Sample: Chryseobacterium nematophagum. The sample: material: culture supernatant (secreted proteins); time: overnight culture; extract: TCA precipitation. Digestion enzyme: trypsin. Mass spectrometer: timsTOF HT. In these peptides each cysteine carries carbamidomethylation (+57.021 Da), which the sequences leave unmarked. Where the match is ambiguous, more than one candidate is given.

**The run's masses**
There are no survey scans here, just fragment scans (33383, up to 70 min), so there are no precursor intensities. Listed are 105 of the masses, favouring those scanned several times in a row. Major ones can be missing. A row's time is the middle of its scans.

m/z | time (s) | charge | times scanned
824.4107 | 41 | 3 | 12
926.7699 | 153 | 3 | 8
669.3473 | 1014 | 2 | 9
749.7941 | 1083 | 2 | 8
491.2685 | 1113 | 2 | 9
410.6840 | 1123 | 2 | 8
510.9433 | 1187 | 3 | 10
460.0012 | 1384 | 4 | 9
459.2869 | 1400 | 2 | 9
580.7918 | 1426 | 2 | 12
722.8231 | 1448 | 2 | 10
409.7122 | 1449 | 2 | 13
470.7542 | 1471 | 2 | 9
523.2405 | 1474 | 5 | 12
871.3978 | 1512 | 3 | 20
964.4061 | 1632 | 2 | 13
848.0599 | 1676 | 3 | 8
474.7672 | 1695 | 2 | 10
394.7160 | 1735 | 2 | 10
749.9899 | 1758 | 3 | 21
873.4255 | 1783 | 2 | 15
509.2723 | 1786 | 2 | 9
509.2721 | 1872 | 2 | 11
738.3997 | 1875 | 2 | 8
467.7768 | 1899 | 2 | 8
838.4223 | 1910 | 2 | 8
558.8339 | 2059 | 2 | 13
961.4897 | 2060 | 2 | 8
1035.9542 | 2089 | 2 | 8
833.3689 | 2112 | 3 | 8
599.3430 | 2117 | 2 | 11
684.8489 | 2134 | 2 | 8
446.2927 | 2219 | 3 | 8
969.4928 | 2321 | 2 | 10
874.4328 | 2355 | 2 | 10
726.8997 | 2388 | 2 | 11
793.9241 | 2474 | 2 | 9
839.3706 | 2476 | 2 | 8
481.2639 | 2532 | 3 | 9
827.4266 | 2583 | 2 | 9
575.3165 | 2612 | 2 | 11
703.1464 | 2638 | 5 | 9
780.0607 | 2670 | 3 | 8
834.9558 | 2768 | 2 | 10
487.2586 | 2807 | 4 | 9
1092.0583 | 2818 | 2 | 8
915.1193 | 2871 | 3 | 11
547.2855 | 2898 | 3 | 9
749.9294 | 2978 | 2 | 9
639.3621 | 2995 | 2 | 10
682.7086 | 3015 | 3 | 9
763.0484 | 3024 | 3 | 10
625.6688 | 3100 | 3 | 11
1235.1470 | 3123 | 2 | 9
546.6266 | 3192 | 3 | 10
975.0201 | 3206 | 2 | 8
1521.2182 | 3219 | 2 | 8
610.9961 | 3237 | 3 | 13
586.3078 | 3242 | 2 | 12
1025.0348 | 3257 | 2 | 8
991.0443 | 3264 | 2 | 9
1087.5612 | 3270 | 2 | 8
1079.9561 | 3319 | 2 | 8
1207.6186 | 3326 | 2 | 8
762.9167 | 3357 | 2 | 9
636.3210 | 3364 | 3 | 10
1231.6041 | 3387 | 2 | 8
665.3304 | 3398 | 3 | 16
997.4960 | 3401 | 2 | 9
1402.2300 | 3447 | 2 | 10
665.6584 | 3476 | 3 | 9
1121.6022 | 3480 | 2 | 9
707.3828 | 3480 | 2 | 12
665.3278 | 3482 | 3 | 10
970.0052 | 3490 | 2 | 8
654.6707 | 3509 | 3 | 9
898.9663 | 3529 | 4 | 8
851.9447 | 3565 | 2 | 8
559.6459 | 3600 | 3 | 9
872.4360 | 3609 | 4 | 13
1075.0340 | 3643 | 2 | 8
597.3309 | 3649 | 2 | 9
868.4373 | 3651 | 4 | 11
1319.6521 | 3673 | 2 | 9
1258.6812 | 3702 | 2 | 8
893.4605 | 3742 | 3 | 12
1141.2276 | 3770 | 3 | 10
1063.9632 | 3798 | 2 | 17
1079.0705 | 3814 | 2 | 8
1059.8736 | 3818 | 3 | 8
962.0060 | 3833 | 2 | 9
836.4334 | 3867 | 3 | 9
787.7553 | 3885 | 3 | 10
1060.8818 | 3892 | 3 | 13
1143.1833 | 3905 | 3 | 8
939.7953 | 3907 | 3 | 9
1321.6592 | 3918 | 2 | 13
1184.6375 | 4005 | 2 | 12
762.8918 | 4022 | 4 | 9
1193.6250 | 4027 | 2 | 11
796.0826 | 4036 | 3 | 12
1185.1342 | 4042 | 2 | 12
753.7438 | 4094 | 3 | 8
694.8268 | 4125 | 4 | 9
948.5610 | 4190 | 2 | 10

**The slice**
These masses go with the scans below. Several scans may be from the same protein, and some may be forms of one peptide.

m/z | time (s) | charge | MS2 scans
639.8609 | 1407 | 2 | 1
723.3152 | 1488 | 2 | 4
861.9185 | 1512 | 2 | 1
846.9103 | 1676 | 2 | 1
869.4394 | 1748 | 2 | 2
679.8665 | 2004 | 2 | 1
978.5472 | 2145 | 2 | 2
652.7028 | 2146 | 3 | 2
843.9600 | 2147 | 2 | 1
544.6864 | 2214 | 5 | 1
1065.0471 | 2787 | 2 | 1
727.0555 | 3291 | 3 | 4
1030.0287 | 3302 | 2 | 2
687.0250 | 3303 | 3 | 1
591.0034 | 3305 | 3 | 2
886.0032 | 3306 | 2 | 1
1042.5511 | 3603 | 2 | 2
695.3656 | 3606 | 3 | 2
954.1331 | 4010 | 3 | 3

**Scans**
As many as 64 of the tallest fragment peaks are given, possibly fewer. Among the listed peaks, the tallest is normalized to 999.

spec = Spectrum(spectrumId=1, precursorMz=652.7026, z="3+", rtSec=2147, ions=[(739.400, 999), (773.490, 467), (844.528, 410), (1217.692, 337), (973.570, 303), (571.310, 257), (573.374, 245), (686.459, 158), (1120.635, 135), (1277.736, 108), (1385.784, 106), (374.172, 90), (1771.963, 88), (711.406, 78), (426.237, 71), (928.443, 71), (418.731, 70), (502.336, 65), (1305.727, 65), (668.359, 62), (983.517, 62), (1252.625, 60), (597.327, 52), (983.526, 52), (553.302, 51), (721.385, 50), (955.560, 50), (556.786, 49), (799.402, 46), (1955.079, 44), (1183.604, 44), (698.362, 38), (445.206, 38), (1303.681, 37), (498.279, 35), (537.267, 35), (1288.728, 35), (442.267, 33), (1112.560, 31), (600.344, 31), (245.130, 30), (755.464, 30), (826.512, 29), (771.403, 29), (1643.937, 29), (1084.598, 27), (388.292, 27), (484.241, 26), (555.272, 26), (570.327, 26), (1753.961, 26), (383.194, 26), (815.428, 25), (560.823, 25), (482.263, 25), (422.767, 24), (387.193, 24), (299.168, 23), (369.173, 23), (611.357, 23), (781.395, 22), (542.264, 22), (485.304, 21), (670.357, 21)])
Assigned peaks: {"739.400": "b(7)", "773.490": "y(7)", "844.528": "y(8)", "1217.692": "y(11)", "973.570": "y(9)", "571.310": "b(5)", "573.374": "y(5)", "686.459": "y(6)", "1120.635": "y(10)", "1385.784": "y(13)", "374.172": "int. PFE", "1771.963": "y(16)", "711.406": "a(7)", "426.237": "int. KEPA", "418.731": "b(8) 2+", "502.336": "y(4)", "668.359": "b(6)", "983.517": "b(9)", "1252.625": "b(12)-H2O", "553.302": "b(5)-H2O", "721.385": "b(7)-H2O", "955.560": "y(9)-H2O", "556.786": "b(10) 2+", "1183.604": "b(11)", "445.206": "int. APFE", "1288.728": "y(12)", "442.267": "b(4)", "1112.560": "b(10)", "600.344": "y(11)-H2O 2+", "245.130": "int. PF", "826.512": "y(8)-H2O", "388.292": "y(3)", "484.241": "int. EKEP", "1753.961": "y(16)-H2O", "560.823": "y(10) 2+", "422.767": "y(8) 2+", "542.264": "int. PAPFE", "485.304": "y(4)-NH3"}
Suggested sequence: ALEKEPAPFEASIANLKK [very strong, 99%]
Protein: Insulinase family protein (D1632_17965, A0A3M7L9G8)

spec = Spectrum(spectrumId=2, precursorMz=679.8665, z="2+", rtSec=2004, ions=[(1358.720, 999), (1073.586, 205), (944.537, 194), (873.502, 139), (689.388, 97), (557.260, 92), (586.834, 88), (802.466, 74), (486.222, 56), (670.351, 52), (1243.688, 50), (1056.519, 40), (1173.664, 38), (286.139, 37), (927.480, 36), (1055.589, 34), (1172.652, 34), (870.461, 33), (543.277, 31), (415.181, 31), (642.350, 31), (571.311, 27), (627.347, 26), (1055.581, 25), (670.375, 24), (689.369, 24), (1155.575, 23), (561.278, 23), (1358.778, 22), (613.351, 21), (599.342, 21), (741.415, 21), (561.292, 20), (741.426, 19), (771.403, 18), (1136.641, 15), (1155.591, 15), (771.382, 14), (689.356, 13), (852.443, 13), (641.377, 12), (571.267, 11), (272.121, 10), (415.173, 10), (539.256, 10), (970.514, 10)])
Assigned peaks: {"1358.720": "prec", "1073.586": "y(10)", "944.537": "y(9)", "873.502": "y(8)", "689.388": "y(6)", "557.260": "b(6)", "586.834": "y(11) 2+", "802.466": "y(7)", "486.222": "b(5)", "670.351": "b(7)", "1243.688": "y(12)", "1056.519": "b(10)", "1173.664": "y(11) isotope", "286.139": "b(3)", "927.480": "b(9)", "1172.652": "y(11)", "543.277": "y(5)-H2O", "415.181": "b(4)", "642.350": "a(7)", "1055.581": "y(10)-H2O", "613.351": "y(12)-H2O 2+", "561.292": "y(5)", "1155.591": "b(11)", "539.256": "b(6)-H2O"}
Suggested sequence: DAVEAAIKEEVGK [very strong, 99%]
Protein: Insulinase family protein (D1632_17965, A0A3M7L9G8)

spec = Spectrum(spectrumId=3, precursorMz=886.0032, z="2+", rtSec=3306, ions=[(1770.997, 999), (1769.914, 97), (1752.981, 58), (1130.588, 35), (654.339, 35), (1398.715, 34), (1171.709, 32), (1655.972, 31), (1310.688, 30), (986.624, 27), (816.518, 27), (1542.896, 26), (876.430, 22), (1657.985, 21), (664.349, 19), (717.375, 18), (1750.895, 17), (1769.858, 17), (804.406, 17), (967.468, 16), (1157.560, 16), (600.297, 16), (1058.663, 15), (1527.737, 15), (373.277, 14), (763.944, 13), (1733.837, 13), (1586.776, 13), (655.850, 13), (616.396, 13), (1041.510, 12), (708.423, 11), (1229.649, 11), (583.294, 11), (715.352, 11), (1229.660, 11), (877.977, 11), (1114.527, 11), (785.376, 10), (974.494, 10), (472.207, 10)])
Assigned peaks: {"1770.997": "prec", "1398.715": "b(14)", "1171.709": "y(12)", "1655.972": "y(16)", "986.624": "y(10)", "816.518": "y(8)", "1542.896": "y(15)", "664.349": "b(13) 2+", "600.297": "b(5)", "373.277": "y(3)", "616.396": "y(6)", "785.376": "b(7)", "472.207": "b(4)"}
Suggested sequence: DLQDKNAVASITAALLK [strong, 90%]
Protein: Insulinase family protein (D1632_17965, A0A3M7L9G8)
Further peaks fit a co-eluting peptide: ALGVGADAFYSLVDNEK (2+), giving y(6) 717.375, y(7) 804.406, y(8) 967.468, y(14) 1527.737

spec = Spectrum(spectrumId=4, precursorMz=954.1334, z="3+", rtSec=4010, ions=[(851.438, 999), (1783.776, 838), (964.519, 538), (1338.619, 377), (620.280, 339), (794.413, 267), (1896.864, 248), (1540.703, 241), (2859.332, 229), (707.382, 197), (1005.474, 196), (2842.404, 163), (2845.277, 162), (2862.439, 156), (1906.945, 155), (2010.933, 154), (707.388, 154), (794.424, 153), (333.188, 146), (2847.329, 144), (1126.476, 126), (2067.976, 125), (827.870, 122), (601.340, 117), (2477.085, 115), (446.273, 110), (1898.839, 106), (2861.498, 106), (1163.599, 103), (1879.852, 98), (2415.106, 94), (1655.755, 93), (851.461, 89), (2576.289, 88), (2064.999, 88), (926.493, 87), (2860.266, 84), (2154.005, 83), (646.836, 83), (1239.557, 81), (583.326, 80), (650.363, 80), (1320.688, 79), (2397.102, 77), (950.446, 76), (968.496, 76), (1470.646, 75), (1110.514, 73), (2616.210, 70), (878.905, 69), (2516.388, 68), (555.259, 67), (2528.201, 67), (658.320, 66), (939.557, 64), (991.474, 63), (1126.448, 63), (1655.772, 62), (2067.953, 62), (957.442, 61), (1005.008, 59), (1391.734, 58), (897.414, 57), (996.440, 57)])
Assigned peaks: {"851.438": "y(9)", "1783.776": "b(16)", "964.519": "y(10)", "1338.619": "b(12)", "620.280": "b(11) 2+", "794.413": "y(8)", "1896.864": "b(17)", "1540.703": "b(14)", "707.382": "y(7)", "1005.474": "b(18) 2+", "333.188": "y(3)", "1126.476": "b(10)", "827.870": "b(15) 2+", "446.273": "y(4)", "1879.852": "b(17)-NH3", "2415.106": "b(23)", "2154.005": "b(20)", "1239.557": "b(11)", "583.326": "int. PALVMA", "650.363": "y(6)", "1320.688": "y(13)", "2397.102": "b(23)-H2O", "2528.201": "b(24)", "1391.734": "y(14)"}
Suggested sequence: MAQDHPDYPALVMANEILGSGGFLSAR [very strong, 99%]
Protein: Insulinase family protein (D1632_17965, A0A3M7L9G8)

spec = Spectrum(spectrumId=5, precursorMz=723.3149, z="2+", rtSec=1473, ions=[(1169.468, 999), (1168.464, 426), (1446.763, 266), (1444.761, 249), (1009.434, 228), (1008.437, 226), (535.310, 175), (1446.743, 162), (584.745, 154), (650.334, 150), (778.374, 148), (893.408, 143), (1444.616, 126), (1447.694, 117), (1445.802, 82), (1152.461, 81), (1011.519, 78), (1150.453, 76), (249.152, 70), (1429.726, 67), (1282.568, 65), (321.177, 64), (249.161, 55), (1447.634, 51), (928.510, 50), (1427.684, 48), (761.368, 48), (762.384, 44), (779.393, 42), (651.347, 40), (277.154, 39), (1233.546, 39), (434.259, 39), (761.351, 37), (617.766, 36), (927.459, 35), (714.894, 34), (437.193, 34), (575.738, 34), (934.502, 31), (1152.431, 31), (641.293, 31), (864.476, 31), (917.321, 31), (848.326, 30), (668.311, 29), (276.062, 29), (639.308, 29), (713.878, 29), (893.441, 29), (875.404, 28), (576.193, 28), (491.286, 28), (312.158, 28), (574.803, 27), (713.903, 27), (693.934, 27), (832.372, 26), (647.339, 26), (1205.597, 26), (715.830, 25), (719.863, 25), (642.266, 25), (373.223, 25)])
Assigned peaks: {"1282.568": "y(10)"}
Suggested sequence: YSRCLDESCQK [weak, 50%]
Protein: GNAT family N-acetyltransferase (D1631_10390, A0A3M7TGB4), if the peptide is right
Further peaks fit a co-eluting peptide: YICDNQDTISSK (2+), giving b(2) 277.154, y(3) 321.177, y(4) 434.259, y(5) 535.310, y(6) 650.334

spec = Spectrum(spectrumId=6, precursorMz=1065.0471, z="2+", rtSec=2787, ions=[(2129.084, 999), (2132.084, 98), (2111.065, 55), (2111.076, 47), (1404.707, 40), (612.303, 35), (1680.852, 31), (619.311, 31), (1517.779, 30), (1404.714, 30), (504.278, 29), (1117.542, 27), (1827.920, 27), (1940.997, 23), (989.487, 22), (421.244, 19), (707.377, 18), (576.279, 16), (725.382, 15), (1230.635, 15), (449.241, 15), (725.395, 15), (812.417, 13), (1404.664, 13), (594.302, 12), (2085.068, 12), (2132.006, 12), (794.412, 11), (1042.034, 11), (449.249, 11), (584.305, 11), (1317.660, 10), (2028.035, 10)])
Assigned peaks: {"2129.084": "prec", "1404.707": "y(12)", "612.303": "b(5)", "1680.852": "y(14)", "619.311": "y(5)", "1517.779": "y(13)", "504.278": "y(4)", "1117.542": "y(9)", "1827.920": "y(15)", "1940.997": "y(16)", "989.487": "y(8)", "421.244": "a(4)", "707.377": "b(6)-H2O", "725.382": "b(6)", "1230.635": "y(10)", "449.241": "b(4)", "812.417": "b(7)", "594.302": "b(5)-H2O", "794.412": "b(7)-H2O", "584.305": "a(5)", "1317.660": "y(11)", "2028.035": "y(17)"}
Suggested sequence: TSIFYISSLQEQIDDNKK [very strong, 99%]
Protein: Insulinase family protein (D1632_17965, A0A3M7L9G8)

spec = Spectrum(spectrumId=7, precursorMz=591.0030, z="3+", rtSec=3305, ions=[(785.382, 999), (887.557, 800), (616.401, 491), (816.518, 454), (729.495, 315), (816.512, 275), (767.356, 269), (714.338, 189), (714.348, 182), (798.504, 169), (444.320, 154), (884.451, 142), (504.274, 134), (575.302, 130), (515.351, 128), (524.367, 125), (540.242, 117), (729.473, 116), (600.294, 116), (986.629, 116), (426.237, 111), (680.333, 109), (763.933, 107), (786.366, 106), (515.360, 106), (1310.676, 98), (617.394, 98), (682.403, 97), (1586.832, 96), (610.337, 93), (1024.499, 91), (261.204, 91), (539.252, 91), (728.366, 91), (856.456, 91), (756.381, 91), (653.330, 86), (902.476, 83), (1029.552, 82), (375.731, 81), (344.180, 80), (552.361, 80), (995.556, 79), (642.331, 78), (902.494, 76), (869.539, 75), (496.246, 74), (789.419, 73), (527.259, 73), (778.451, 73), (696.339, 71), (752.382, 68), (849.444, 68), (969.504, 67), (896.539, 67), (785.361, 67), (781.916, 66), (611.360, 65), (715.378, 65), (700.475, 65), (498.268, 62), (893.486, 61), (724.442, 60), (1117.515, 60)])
The same neutral mass as scan 3, at another charge and at about the same time. The peaks in common include scan 3's b(5), b(7), y(6), y(8) and y(10).
Assigned peaks: {"785.382": "b(7)", "887.557": "y(9)", "616.401": "y(6)", "816.518": "y(8)", "729.495": "y(7)", "767.356": "b(7)-H2O", "714.338": "b(6)", "798.504": "y(8)-H2O", "444.320": "y(4)", "884.451": "b(8)", "515.351": "y(5)", "600.294": "b(5)", "986.629": "y(10)", "1310.676": "b(13)-NH3", "1024.499": "b(10)-H2O", "856.456": "a(8)", "869.539": "y(9)-H2O", "696.339": "b(6)-H2O"}
Suggested sequence: DLQDKNAVASITAALLK [very strong, 99%]
Protein: Insulinase family protein (D1632_17965, A0A3M7L9G8)

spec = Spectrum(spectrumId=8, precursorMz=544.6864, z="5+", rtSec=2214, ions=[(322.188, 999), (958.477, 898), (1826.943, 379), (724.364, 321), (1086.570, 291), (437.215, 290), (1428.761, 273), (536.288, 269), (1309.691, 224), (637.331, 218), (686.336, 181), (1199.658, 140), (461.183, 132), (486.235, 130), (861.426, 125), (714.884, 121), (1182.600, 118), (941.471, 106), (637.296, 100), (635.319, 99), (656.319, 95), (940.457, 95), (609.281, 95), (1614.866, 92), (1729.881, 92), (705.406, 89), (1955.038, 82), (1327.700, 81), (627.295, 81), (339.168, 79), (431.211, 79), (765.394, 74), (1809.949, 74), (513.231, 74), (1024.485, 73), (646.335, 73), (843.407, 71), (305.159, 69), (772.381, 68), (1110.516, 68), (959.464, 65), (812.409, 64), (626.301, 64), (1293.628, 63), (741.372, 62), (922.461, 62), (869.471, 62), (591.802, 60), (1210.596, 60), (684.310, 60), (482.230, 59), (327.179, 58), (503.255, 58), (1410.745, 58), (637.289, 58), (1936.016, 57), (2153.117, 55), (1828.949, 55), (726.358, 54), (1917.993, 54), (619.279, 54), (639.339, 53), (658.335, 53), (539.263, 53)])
Assigned peaks: none made
Suggested sequence: not identified

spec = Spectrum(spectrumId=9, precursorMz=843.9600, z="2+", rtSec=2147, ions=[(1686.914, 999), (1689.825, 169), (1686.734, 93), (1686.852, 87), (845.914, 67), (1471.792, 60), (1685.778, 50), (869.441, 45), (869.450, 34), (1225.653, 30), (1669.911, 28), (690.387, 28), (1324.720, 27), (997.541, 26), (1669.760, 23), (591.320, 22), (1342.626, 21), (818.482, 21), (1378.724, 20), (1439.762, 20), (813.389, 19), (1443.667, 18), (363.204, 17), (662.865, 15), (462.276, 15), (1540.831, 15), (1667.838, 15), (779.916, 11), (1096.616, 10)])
Assigned peaks: {"1686.914": "prec", "1471.792": "y(12)", "869.441": "y(7)", "1225.653": "y(10)", "690.387": "b(6)", "1324.720": "y(11)", "997.541": "y(8)", "591.320": "b(5)", "818.482": "b(7)", "1439.762": "b(12)", "363.204": "b(3)", "662.865": "y(11) 2+", "462.276": "b(4)", "1540.831": "b(13)", "1096.616": "y(9)"}
Suggested sequence: SKFVEVKPTFFETK [very strong, 99%]
Protein: Insulinase family protein (D1632_17965, A0A3M7L9G8)

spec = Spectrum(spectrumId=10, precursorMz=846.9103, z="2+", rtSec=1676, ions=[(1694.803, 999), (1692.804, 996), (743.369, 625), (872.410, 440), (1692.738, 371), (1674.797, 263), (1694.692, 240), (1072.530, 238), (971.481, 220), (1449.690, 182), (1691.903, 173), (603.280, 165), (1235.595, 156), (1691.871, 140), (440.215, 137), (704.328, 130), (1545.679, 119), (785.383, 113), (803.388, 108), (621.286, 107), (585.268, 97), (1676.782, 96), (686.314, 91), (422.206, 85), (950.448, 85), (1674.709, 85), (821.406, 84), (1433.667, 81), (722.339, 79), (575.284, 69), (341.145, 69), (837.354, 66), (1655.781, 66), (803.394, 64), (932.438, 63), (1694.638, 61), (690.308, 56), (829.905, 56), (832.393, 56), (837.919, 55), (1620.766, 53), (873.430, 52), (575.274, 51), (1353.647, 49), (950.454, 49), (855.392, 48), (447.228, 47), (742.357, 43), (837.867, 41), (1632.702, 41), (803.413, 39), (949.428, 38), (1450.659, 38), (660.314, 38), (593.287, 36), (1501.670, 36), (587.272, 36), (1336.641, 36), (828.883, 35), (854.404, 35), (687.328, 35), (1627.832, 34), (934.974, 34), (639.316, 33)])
Assigned peaks: {"1692.804": "prec", "743.369": "y(7)", "872.410": "y(8)", "1072.530": "y(10)", "971.481": "y(9)", "603.280": "b(6)-H2O", "1235.595": "y(11)", "440.215": "b(5)-H2O", "704.328": "b(7)-H2O", "621.286": "b(6)", "950.448": "b(9)", "821.406": "b(8)", "1433.667": "y(14)-NH3", "722.339": "b(7)", "803.394": "b(8)-H2O", "932.438": "b(9)-H2O", "575.274": "y(5)", "855.392": "y(8)-NH3", "660.314": "y(12)-NH3 2+", "1336.641": "y(12)", "854.404": "y(8)-H2O"}
Suggested sequence: ELGGTYTVEPAQNGEK [very strong, 99%]
Protein: Insulinase family protein (D1632_17965, A0A3M7L9G8)

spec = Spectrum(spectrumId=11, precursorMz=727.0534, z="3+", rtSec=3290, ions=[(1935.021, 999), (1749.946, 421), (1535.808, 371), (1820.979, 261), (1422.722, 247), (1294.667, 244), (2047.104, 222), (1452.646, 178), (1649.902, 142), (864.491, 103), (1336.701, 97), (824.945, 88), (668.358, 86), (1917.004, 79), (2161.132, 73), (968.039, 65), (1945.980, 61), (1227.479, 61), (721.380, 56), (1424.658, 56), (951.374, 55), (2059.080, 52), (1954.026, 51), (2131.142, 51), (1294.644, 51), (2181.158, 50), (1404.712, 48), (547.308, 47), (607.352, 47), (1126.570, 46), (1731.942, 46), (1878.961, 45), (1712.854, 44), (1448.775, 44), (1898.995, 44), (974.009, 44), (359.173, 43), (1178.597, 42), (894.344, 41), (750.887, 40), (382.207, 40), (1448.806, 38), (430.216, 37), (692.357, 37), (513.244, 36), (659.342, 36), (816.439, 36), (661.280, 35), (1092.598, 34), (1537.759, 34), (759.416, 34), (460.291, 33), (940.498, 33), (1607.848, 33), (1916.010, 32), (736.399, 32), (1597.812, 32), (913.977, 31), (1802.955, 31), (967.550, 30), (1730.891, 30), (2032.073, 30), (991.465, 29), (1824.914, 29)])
Assigned peaks: {"1935.021": "y(17)", "1749.946": "y(15)", "1535.808": "y(13)", "1820.979": "y(16)", "1422.722": "y(12)", "1294.667": "y(11)", "864.491": "y(7)", "824.945": "y(14) 2+", "1917.004": "y(17)-H2O", "721.380": "prec-NH3 3+", "1404.712": "y(12)-H2O", "607.352": "y(5)", "1731.942": "y(15)-H2O", "359.173": "b(3)", "430.216": "b(4)", "513.244": "b(5)-H2O", "816.439": "y(14)-NH3 2+", "1092.598": "y(9)", "759.416": "y(13)-H2O 2+", "460.291": "y(4)", "736.399": "y(6)", "1802.955": "y(16)-H2O"}
Suggested sequence: MINATILQSDLDKEFSVVR [very strong, 99%]
Protein: Insulinase family protein (D1632_17965, A0A3M7L9G8)

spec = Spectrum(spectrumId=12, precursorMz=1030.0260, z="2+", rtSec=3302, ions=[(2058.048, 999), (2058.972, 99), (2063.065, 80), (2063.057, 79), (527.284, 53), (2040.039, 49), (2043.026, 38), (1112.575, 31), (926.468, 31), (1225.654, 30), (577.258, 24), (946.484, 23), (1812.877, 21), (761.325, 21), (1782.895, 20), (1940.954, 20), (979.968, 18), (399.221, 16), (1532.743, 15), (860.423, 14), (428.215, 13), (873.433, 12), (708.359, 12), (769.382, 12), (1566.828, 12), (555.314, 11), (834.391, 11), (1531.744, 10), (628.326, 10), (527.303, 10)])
Assigned peaks: {"1112.575": "y(10)", "926.468": "y(8)", "1225.654": "y(11)", "1782.895": "y(16)", "708.359": "y(6)", "1566.828": "y(14)", "834.391": "b(7)"}
Suggested sequence: YLSENNIISVFAGDFNKK [strong, 90%]
Protein: Insulinase family protein (D1632_17965, A0A3M7L9G8)

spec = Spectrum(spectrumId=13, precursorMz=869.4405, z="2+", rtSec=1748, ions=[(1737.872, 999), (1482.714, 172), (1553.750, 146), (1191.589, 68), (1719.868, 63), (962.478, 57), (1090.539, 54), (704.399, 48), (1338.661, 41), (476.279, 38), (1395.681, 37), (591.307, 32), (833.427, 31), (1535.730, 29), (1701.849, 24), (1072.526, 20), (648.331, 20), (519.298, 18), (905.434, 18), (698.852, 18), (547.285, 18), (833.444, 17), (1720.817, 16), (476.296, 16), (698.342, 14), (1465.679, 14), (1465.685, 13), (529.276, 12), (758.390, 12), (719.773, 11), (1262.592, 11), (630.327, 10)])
Assigned peaks: {"1737.872": "prec", "1482.714": "y(13)", "1553.750": "y(14)", "1191.589": "y(10)", "962.478": "y(8)", "1090.539": "y(9)", "704.399": "y(6)", "1338.661": "y(11)", "476.279": "y(4)", "1395.681": "y(12)", "591.307": "y(5)", "1535.730": "y(14)-H2O", "1072.526": "y(9)-H2O", "648.331": "b(7)", "905.434": "b(9)", "547.285": "b(6)", "833.444": "y(7)", "698.342": "y(12) 2+", "1465.679": "y(13)-NH3", "529.276": "b(6)-H2O", "758.390": "b(8)-H2O", "1262.592": "b(12)", "630.327": "b(7)-H2O"}
Suggested sequence: ALASGFTQEELDSNKK [very strong, 99%]
Protein: Insulinase family protein (D1632_17965, A0A3M7L9G8)

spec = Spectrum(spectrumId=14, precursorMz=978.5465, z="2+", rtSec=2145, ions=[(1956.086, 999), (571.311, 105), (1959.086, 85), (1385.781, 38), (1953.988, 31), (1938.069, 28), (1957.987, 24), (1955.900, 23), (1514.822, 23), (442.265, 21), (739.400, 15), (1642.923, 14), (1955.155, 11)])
Same neutral mass as scan 1, in a different charge state and at about the same time. The peaks in common include scan 1's b(4), b(5), b(7) and y(13).
Assigned peaks: {"1956.086": "prec", "571.311": "b(5)", "1385.781": "y(13)", "1514.822": "y(14)", "442.265": "b(4)", "739.400": "b(7)", "1642.923": "y(15)"}
Suggested sequence: ALEKEPAPFEASIANLKK [weak, 60%]
Protein: Insulinase family protein (D1632_17965, A0A3M7L9G8), if the peptide is right

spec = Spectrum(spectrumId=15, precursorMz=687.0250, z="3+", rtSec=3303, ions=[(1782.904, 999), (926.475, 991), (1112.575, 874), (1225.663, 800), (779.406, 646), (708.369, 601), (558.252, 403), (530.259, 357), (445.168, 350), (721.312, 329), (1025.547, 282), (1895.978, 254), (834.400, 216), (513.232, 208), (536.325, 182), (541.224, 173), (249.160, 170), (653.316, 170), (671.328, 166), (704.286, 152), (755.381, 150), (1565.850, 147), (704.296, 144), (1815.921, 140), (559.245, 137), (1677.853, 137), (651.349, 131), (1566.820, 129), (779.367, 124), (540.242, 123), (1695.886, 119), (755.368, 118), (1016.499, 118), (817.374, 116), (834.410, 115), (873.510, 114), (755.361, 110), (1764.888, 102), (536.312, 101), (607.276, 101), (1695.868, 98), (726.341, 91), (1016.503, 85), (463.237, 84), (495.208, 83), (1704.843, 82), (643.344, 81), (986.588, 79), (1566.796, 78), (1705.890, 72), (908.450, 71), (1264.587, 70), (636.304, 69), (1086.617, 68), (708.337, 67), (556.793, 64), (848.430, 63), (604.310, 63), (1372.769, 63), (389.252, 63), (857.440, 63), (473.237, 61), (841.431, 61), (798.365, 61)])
Same neutral mass as scan 12, in a different charge state and at about the same time. Shared peaks include that scan's b(7), y(6), y(8), y(10), y(11), y(14) and y(16).
Assigned peaks: {"1782.904": "y(16)", "926.475": "y(8)", "1112.575": "y(10)", "1225.663": "y(11)", "779.406": "y(7)", "708.369": "y(6)", "445.168": "int. SENN", "721.312": "b(6)", "1025.547": "y(9)", "1895.978": "y(17)", "834.400": "b(7)", "536.325": "y(4)", "249.160": "a(2)", "704.286": "b(6)-NH3", "1677.853": "y(15)-H2O", "651.349": "y(5)", "1566.820": "y(14)", "817.374": "b(7)-NH3", "1764.888": "y(16)-H2O", "607.276": "b(5)", "1695.868": "y(15)", "1016.503": "b(9)-H2O", "908.450": "y(8)-H2O", "556.793": "y(10) 2+", "848.430": "y(15) 2+", "389.252": "y(3)"}
Suggested sequence: YLSENNIISVFAGDFNKK [very strong, 99%]
Protein: Insulinase family protein (D1632_17965, A0A3M7L9G8)

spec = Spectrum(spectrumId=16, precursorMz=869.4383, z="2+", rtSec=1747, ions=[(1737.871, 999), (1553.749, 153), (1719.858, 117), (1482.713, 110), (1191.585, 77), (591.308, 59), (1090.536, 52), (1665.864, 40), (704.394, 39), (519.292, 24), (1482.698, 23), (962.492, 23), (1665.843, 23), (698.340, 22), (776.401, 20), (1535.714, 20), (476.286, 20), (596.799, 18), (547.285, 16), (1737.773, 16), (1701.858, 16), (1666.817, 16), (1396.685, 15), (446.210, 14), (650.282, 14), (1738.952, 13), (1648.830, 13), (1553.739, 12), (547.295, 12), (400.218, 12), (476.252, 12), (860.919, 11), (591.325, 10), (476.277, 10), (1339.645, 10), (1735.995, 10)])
The same precursor as scan 13 and at about the same time. The peaks in common include scan 13's y(5), y(6), y(8), y(9), y(10), y(12) 2+, y(13) and y(14).
Assigned peaks: {"1737.871": "prec", "1553.749": "y(14)", "1482.713": "y(13)", "1191.585": "y(10)", "591.308": "y(5)", "1090.536": "y(9)", "704.394": "y(6)", "519.292": "a(6)", "962.492": "y(8)", "698.340": "y(12) 2+", "776.401": "b(8)", "1535.714": "y(14)-H2O", "476.286": "y(4)", "547.285": "b(6)", "1666.817": "y(15)", "1648.830": "y(15)-H2O", "400.218": "b(5)", "860.919": "prec-NH3 2+"}
Suggested sequence: ALASGFTQEELDSNKK [very strong, 99%]
Protein: Insulinase family protein (D1632_17965, A0A3M7L9G8)

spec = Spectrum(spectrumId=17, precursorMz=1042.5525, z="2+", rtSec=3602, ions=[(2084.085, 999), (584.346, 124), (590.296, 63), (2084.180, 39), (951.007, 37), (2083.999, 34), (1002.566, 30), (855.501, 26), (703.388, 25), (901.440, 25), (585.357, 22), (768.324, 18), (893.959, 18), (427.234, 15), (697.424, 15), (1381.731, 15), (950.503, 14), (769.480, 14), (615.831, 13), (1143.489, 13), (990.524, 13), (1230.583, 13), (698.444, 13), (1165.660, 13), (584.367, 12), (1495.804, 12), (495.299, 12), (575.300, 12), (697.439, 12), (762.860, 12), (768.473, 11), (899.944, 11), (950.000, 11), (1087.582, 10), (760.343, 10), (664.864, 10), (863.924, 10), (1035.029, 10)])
Assigned peaks: {"2084.085": "prec", "584.346": "y(5)", "590.296": "b(5)", "1002.566": "y(9)", "855.501": "y(8)", "703.388": "b(6)", "901.440": "b(8)-H2O", "427.234": "b(4)", "1381.731": "y(12)", "950.503": "y(16) 2+ isotope", "697.439": "y(6)", "768.473": "y(7)", "950.000": "y(16) 2+"}
Suggested sequence: NALQYISEYFSAIPKPSR [very strong, 99%]
Protein: Insulinase family protein (D1632_17965, A0A3M7L9G8)

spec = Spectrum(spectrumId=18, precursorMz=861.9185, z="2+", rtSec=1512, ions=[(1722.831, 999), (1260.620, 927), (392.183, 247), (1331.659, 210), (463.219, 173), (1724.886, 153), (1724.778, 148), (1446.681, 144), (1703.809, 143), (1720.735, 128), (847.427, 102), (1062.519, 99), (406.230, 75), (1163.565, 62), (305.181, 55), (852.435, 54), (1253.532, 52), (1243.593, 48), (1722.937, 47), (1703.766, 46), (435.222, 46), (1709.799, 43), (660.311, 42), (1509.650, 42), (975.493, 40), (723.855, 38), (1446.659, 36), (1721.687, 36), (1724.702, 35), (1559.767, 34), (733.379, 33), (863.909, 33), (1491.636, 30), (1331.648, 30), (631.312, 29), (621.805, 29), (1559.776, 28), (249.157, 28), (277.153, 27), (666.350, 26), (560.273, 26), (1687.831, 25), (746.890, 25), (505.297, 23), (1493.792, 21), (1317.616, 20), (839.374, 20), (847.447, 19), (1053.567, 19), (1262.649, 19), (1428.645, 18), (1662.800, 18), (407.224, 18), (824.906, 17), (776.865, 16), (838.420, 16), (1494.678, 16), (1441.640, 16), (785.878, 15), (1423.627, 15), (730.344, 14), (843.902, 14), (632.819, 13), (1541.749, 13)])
Assigned peaks: {"1722.831": "prec", "1260.620": "y(12)", "392.183": "b(3)", "1331.659": "y(13)", "463.219": "b(4)", "1446.681": "y(14)", "847.427": "y(8)", "1062.519": "y(10)", "406.230": "y(4)", "1163.565": "y(11)", "305.181": "y(3)", "1243.593": "y(12)-NH3", "435.222": "a(4)", "975.493": "y(9)", "723.855": "y(14) 2+", "1559.767": "y(15)", "733.379": "y(7)", "621.805": "y(12)-H2O 2+", "249.157": "a(2)", "277.153": "b(2)", "560.273": "b(5)", "505.297": "y(5)", "1317.616": "b(12)", "730.344": "b(7)-H2O", "1541.749": "y(15)-H2O"}
Suggested sequence: YLDAPTSQNNNVTTGK [very strong, 99%]
Protein: CTP synthase (pyrG, A0A3M7L7K0)

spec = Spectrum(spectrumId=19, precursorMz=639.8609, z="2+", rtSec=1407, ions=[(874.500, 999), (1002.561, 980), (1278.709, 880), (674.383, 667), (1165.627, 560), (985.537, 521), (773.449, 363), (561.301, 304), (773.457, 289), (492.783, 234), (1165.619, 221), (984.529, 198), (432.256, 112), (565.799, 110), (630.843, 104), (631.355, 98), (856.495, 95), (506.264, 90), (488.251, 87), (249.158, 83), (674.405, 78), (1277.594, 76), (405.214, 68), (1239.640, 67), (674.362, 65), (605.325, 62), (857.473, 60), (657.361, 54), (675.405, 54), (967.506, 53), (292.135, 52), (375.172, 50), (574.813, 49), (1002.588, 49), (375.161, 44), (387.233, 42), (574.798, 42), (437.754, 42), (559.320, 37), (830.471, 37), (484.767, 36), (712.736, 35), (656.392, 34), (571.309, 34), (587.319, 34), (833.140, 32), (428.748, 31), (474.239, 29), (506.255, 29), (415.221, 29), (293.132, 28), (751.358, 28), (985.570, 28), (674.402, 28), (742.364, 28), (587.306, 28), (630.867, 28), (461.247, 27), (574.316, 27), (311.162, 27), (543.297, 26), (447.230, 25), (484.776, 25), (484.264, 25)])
Assigned peaks: {"874.500": "y(7)", "1002.561": "y(8)", "1278.709": "prec", "674.383": "y(5)", "985.537": "y(8)-NH3", "773.449": "y(6)", "561.301": "y(4)", "492.783": "y(8)-H2O 2+", "1165.619": "y(9)", "432.256": "y(3)", "630.843": "prec-H2O 2+", "856.495": "y(7)-H2O", "506.264": "b(4)", "488.251": "b(4)-H2O", "249.158": "a(2)", "405.214": "b(3)", "605.325": "b(5)", "857.473": "y(7)-NH3", "657.361": "y(5)-NH3", "387.233": "y(6) 2+", "574.798": "y(9)-NH3 2+", "437.754": "y(7) 2+", "587.319": "b(5)-H2O", "428.748": "y(7)-H2O 2+", "574.316": "y(9)-H2O 2+", "543.297": "y(4)-H2O"}
Suggested sequence: IYQTVIEKER [very strong, 99%]
Protein: CTP synthase (pyrG, A0A3M7L7K0)

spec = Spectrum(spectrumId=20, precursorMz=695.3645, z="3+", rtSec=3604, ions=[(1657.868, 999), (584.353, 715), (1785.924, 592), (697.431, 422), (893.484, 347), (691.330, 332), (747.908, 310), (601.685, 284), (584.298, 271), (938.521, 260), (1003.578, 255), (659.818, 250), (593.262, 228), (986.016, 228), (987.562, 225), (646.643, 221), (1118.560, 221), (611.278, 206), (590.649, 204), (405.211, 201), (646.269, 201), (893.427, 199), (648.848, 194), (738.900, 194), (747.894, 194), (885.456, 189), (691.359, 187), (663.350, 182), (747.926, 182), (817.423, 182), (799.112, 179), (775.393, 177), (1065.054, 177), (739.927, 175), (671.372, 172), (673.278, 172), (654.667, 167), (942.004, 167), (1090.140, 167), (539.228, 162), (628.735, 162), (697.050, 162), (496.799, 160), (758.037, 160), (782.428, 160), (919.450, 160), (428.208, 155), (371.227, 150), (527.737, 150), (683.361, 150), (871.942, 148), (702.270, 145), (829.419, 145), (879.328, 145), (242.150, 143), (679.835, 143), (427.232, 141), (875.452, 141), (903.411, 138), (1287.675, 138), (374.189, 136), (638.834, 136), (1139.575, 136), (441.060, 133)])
Same neutral mass as scan 17, in a different charge state and at about the same time. The peaks in common include that scan's b(4), y(5) and y(6).
Assigned peaks: {"1657.868": "y(14)", "584.353": "y(5)", "1785.924": "y(15)", "697.431": "y(6)", "405.211": "int. LQY", "738.900": "y(13)-H2O 2+", "747.894": "y(13) 2+", "691.359": "y(12) 2+", "919.450": "b(8)", "829.419": "y(14) 2+", "427.232": "b(4)", "638.834": "y(11)-H2O 2+"}
Suggested sequence: NALQYISEYFSAIPKPSR [strong, 90%]
Protein: Insulinase family protein (D1632_17965, A0A3M7L9G8)

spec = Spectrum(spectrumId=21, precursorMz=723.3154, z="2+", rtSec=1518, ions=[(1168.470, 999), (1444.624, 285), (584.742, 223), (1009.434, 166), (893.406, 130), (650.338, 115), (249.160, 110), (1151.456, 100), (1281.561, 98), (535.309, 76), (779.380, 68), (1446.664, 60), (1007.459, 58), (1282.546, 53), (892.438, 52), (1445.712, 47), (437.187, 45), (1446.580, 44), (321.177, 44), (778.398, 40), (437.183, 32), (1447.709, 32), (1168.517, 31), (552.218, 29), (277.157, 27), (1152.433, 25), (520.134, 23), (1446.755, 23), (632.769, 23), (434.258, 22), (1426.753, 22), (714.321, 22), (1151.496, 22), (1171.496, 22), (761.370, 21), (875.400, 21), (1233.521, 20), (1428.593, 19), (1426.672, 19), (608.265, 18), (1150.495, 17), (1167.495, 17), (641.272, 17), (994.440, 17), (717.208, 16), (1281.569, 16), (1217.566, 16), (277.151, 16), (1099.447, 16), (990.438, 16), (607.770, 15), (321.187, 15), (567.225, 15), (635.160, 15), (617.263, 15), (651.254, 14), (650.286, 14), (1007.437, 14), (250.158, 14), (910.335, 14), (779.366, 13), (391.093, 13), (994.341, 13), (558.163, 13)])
Assigned peaks: {"1282.546": "y(10)", "632.769": "y(10)-H2O 2+", "567.225": "b(4)"}
Suggested sequence: YSRCLDESCQK [weak, 40%]
Protein: GNAT family N-acetyltransferase (D1631_10390, A0A3M7TGB4), if the peptide is right
Further peaks fit a co-eluting peptide: YICDNQDTISSK (2+), giving b(2) 277.157, y(3) 321.177, y(4) 434.258, b(3) 437.187, y(5) 535.309, y(6) 650.338, y(7) 778.398, y(8) 892.438, y(9) 1007.459, y(10) 1167.495

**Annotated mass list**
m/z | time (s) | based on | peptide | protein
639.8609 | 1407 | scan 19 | IYQTVIEKER | pyrG
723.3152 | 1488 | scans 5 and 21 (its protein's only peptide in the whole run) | YSRCLDESCQK (uncertain) | GNAT family N-acetyltransferase (A0A3M7TGB4), if the peptide is right (rests on one peptide)
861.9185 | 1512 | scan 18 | YLDAPTSQNNNVTTGK | pyrG
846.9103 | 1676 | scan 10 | ELGGTYTVEPAQNGEK | Insulinase family protein (A0A3M7L9G8)
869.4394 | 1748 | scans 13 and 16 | ALASGFTQEELDSNKK | Insulinase family protein (A0A3M7L9G8)
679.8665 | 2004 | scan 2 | DAVEAAIKEEVGK | Insulinase family protein (A0A3M7L9G8)
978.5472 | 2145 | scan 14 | ALEKEPAPFEASIANLKK (uncertain) | Insulinase family protein (A0A3M7L9G8), if the peptide is right
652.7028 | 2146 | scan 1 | ALEKEPAPFEASIANLKK | Insulinase family protein (A0A3M7L9G8)
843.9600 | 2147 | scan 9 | SKFVEVKPTFFETK | Insulinase family protein (A0A3M7L9G8)
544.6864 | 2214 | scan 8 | not assigned | -
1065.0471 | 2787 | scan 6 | TSIFYISSLQEQIDDNKK | Insulinase family protein (A0A3M7L9G8)
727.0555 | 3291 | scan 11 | MINATILQSDLDKEFSVVR | Insulinase family protein (A0A3M7L9G8)
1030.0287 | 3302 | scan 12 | YLSENNIISVFAGDFNKK | Insulinase family protein (A0A3M7L9G8)
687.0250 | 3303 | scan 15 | YLSENNIISVFAGDFNKK | Insulinase family protein (A0A3M7L9G8)
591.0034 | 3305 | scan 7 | DLQDKNAVASITAALLK | Insulinase family protein (A0A3M7L9G8)
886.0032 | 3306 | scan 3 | DLQDKNAVASITAALLK | Insulinase family protein (A0A3M7L9G8)
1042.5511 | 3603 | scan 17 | NALQYISEYFSAIPKPSR | Insulinase family protein (A0A3M7L9G8)
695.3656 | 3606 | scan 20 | NALQYISEYFSAIPKPSR | Insulinase family protein (A0A3M7L9G8)
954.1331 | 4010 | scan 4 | MAQDHPDYPALVMANEILGSGGFLSAR | Insulinase family protein (A0A3M7L9G8)

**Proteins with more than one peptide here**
- Scans 1, 2, 3, 4, 6, 7, 9, 10, 11, 12, 13, 15, 16, 17 and 20: 11 peptides of Insulinase family protein (D1632_17965, A0A3M7L9G8). These scans cover residues 141-159, 231-264, 471-488, 526-542, 641-658, 705-718, 742-768, 810-838 and 893-910 of its 910 residues. Scan 14 may belong here too.
- Scans 18 and 19: 2 peptides of CTP synthase (pyrG, A0A3M7L7K0). These scans cover residues 82-107 of its 535 residues.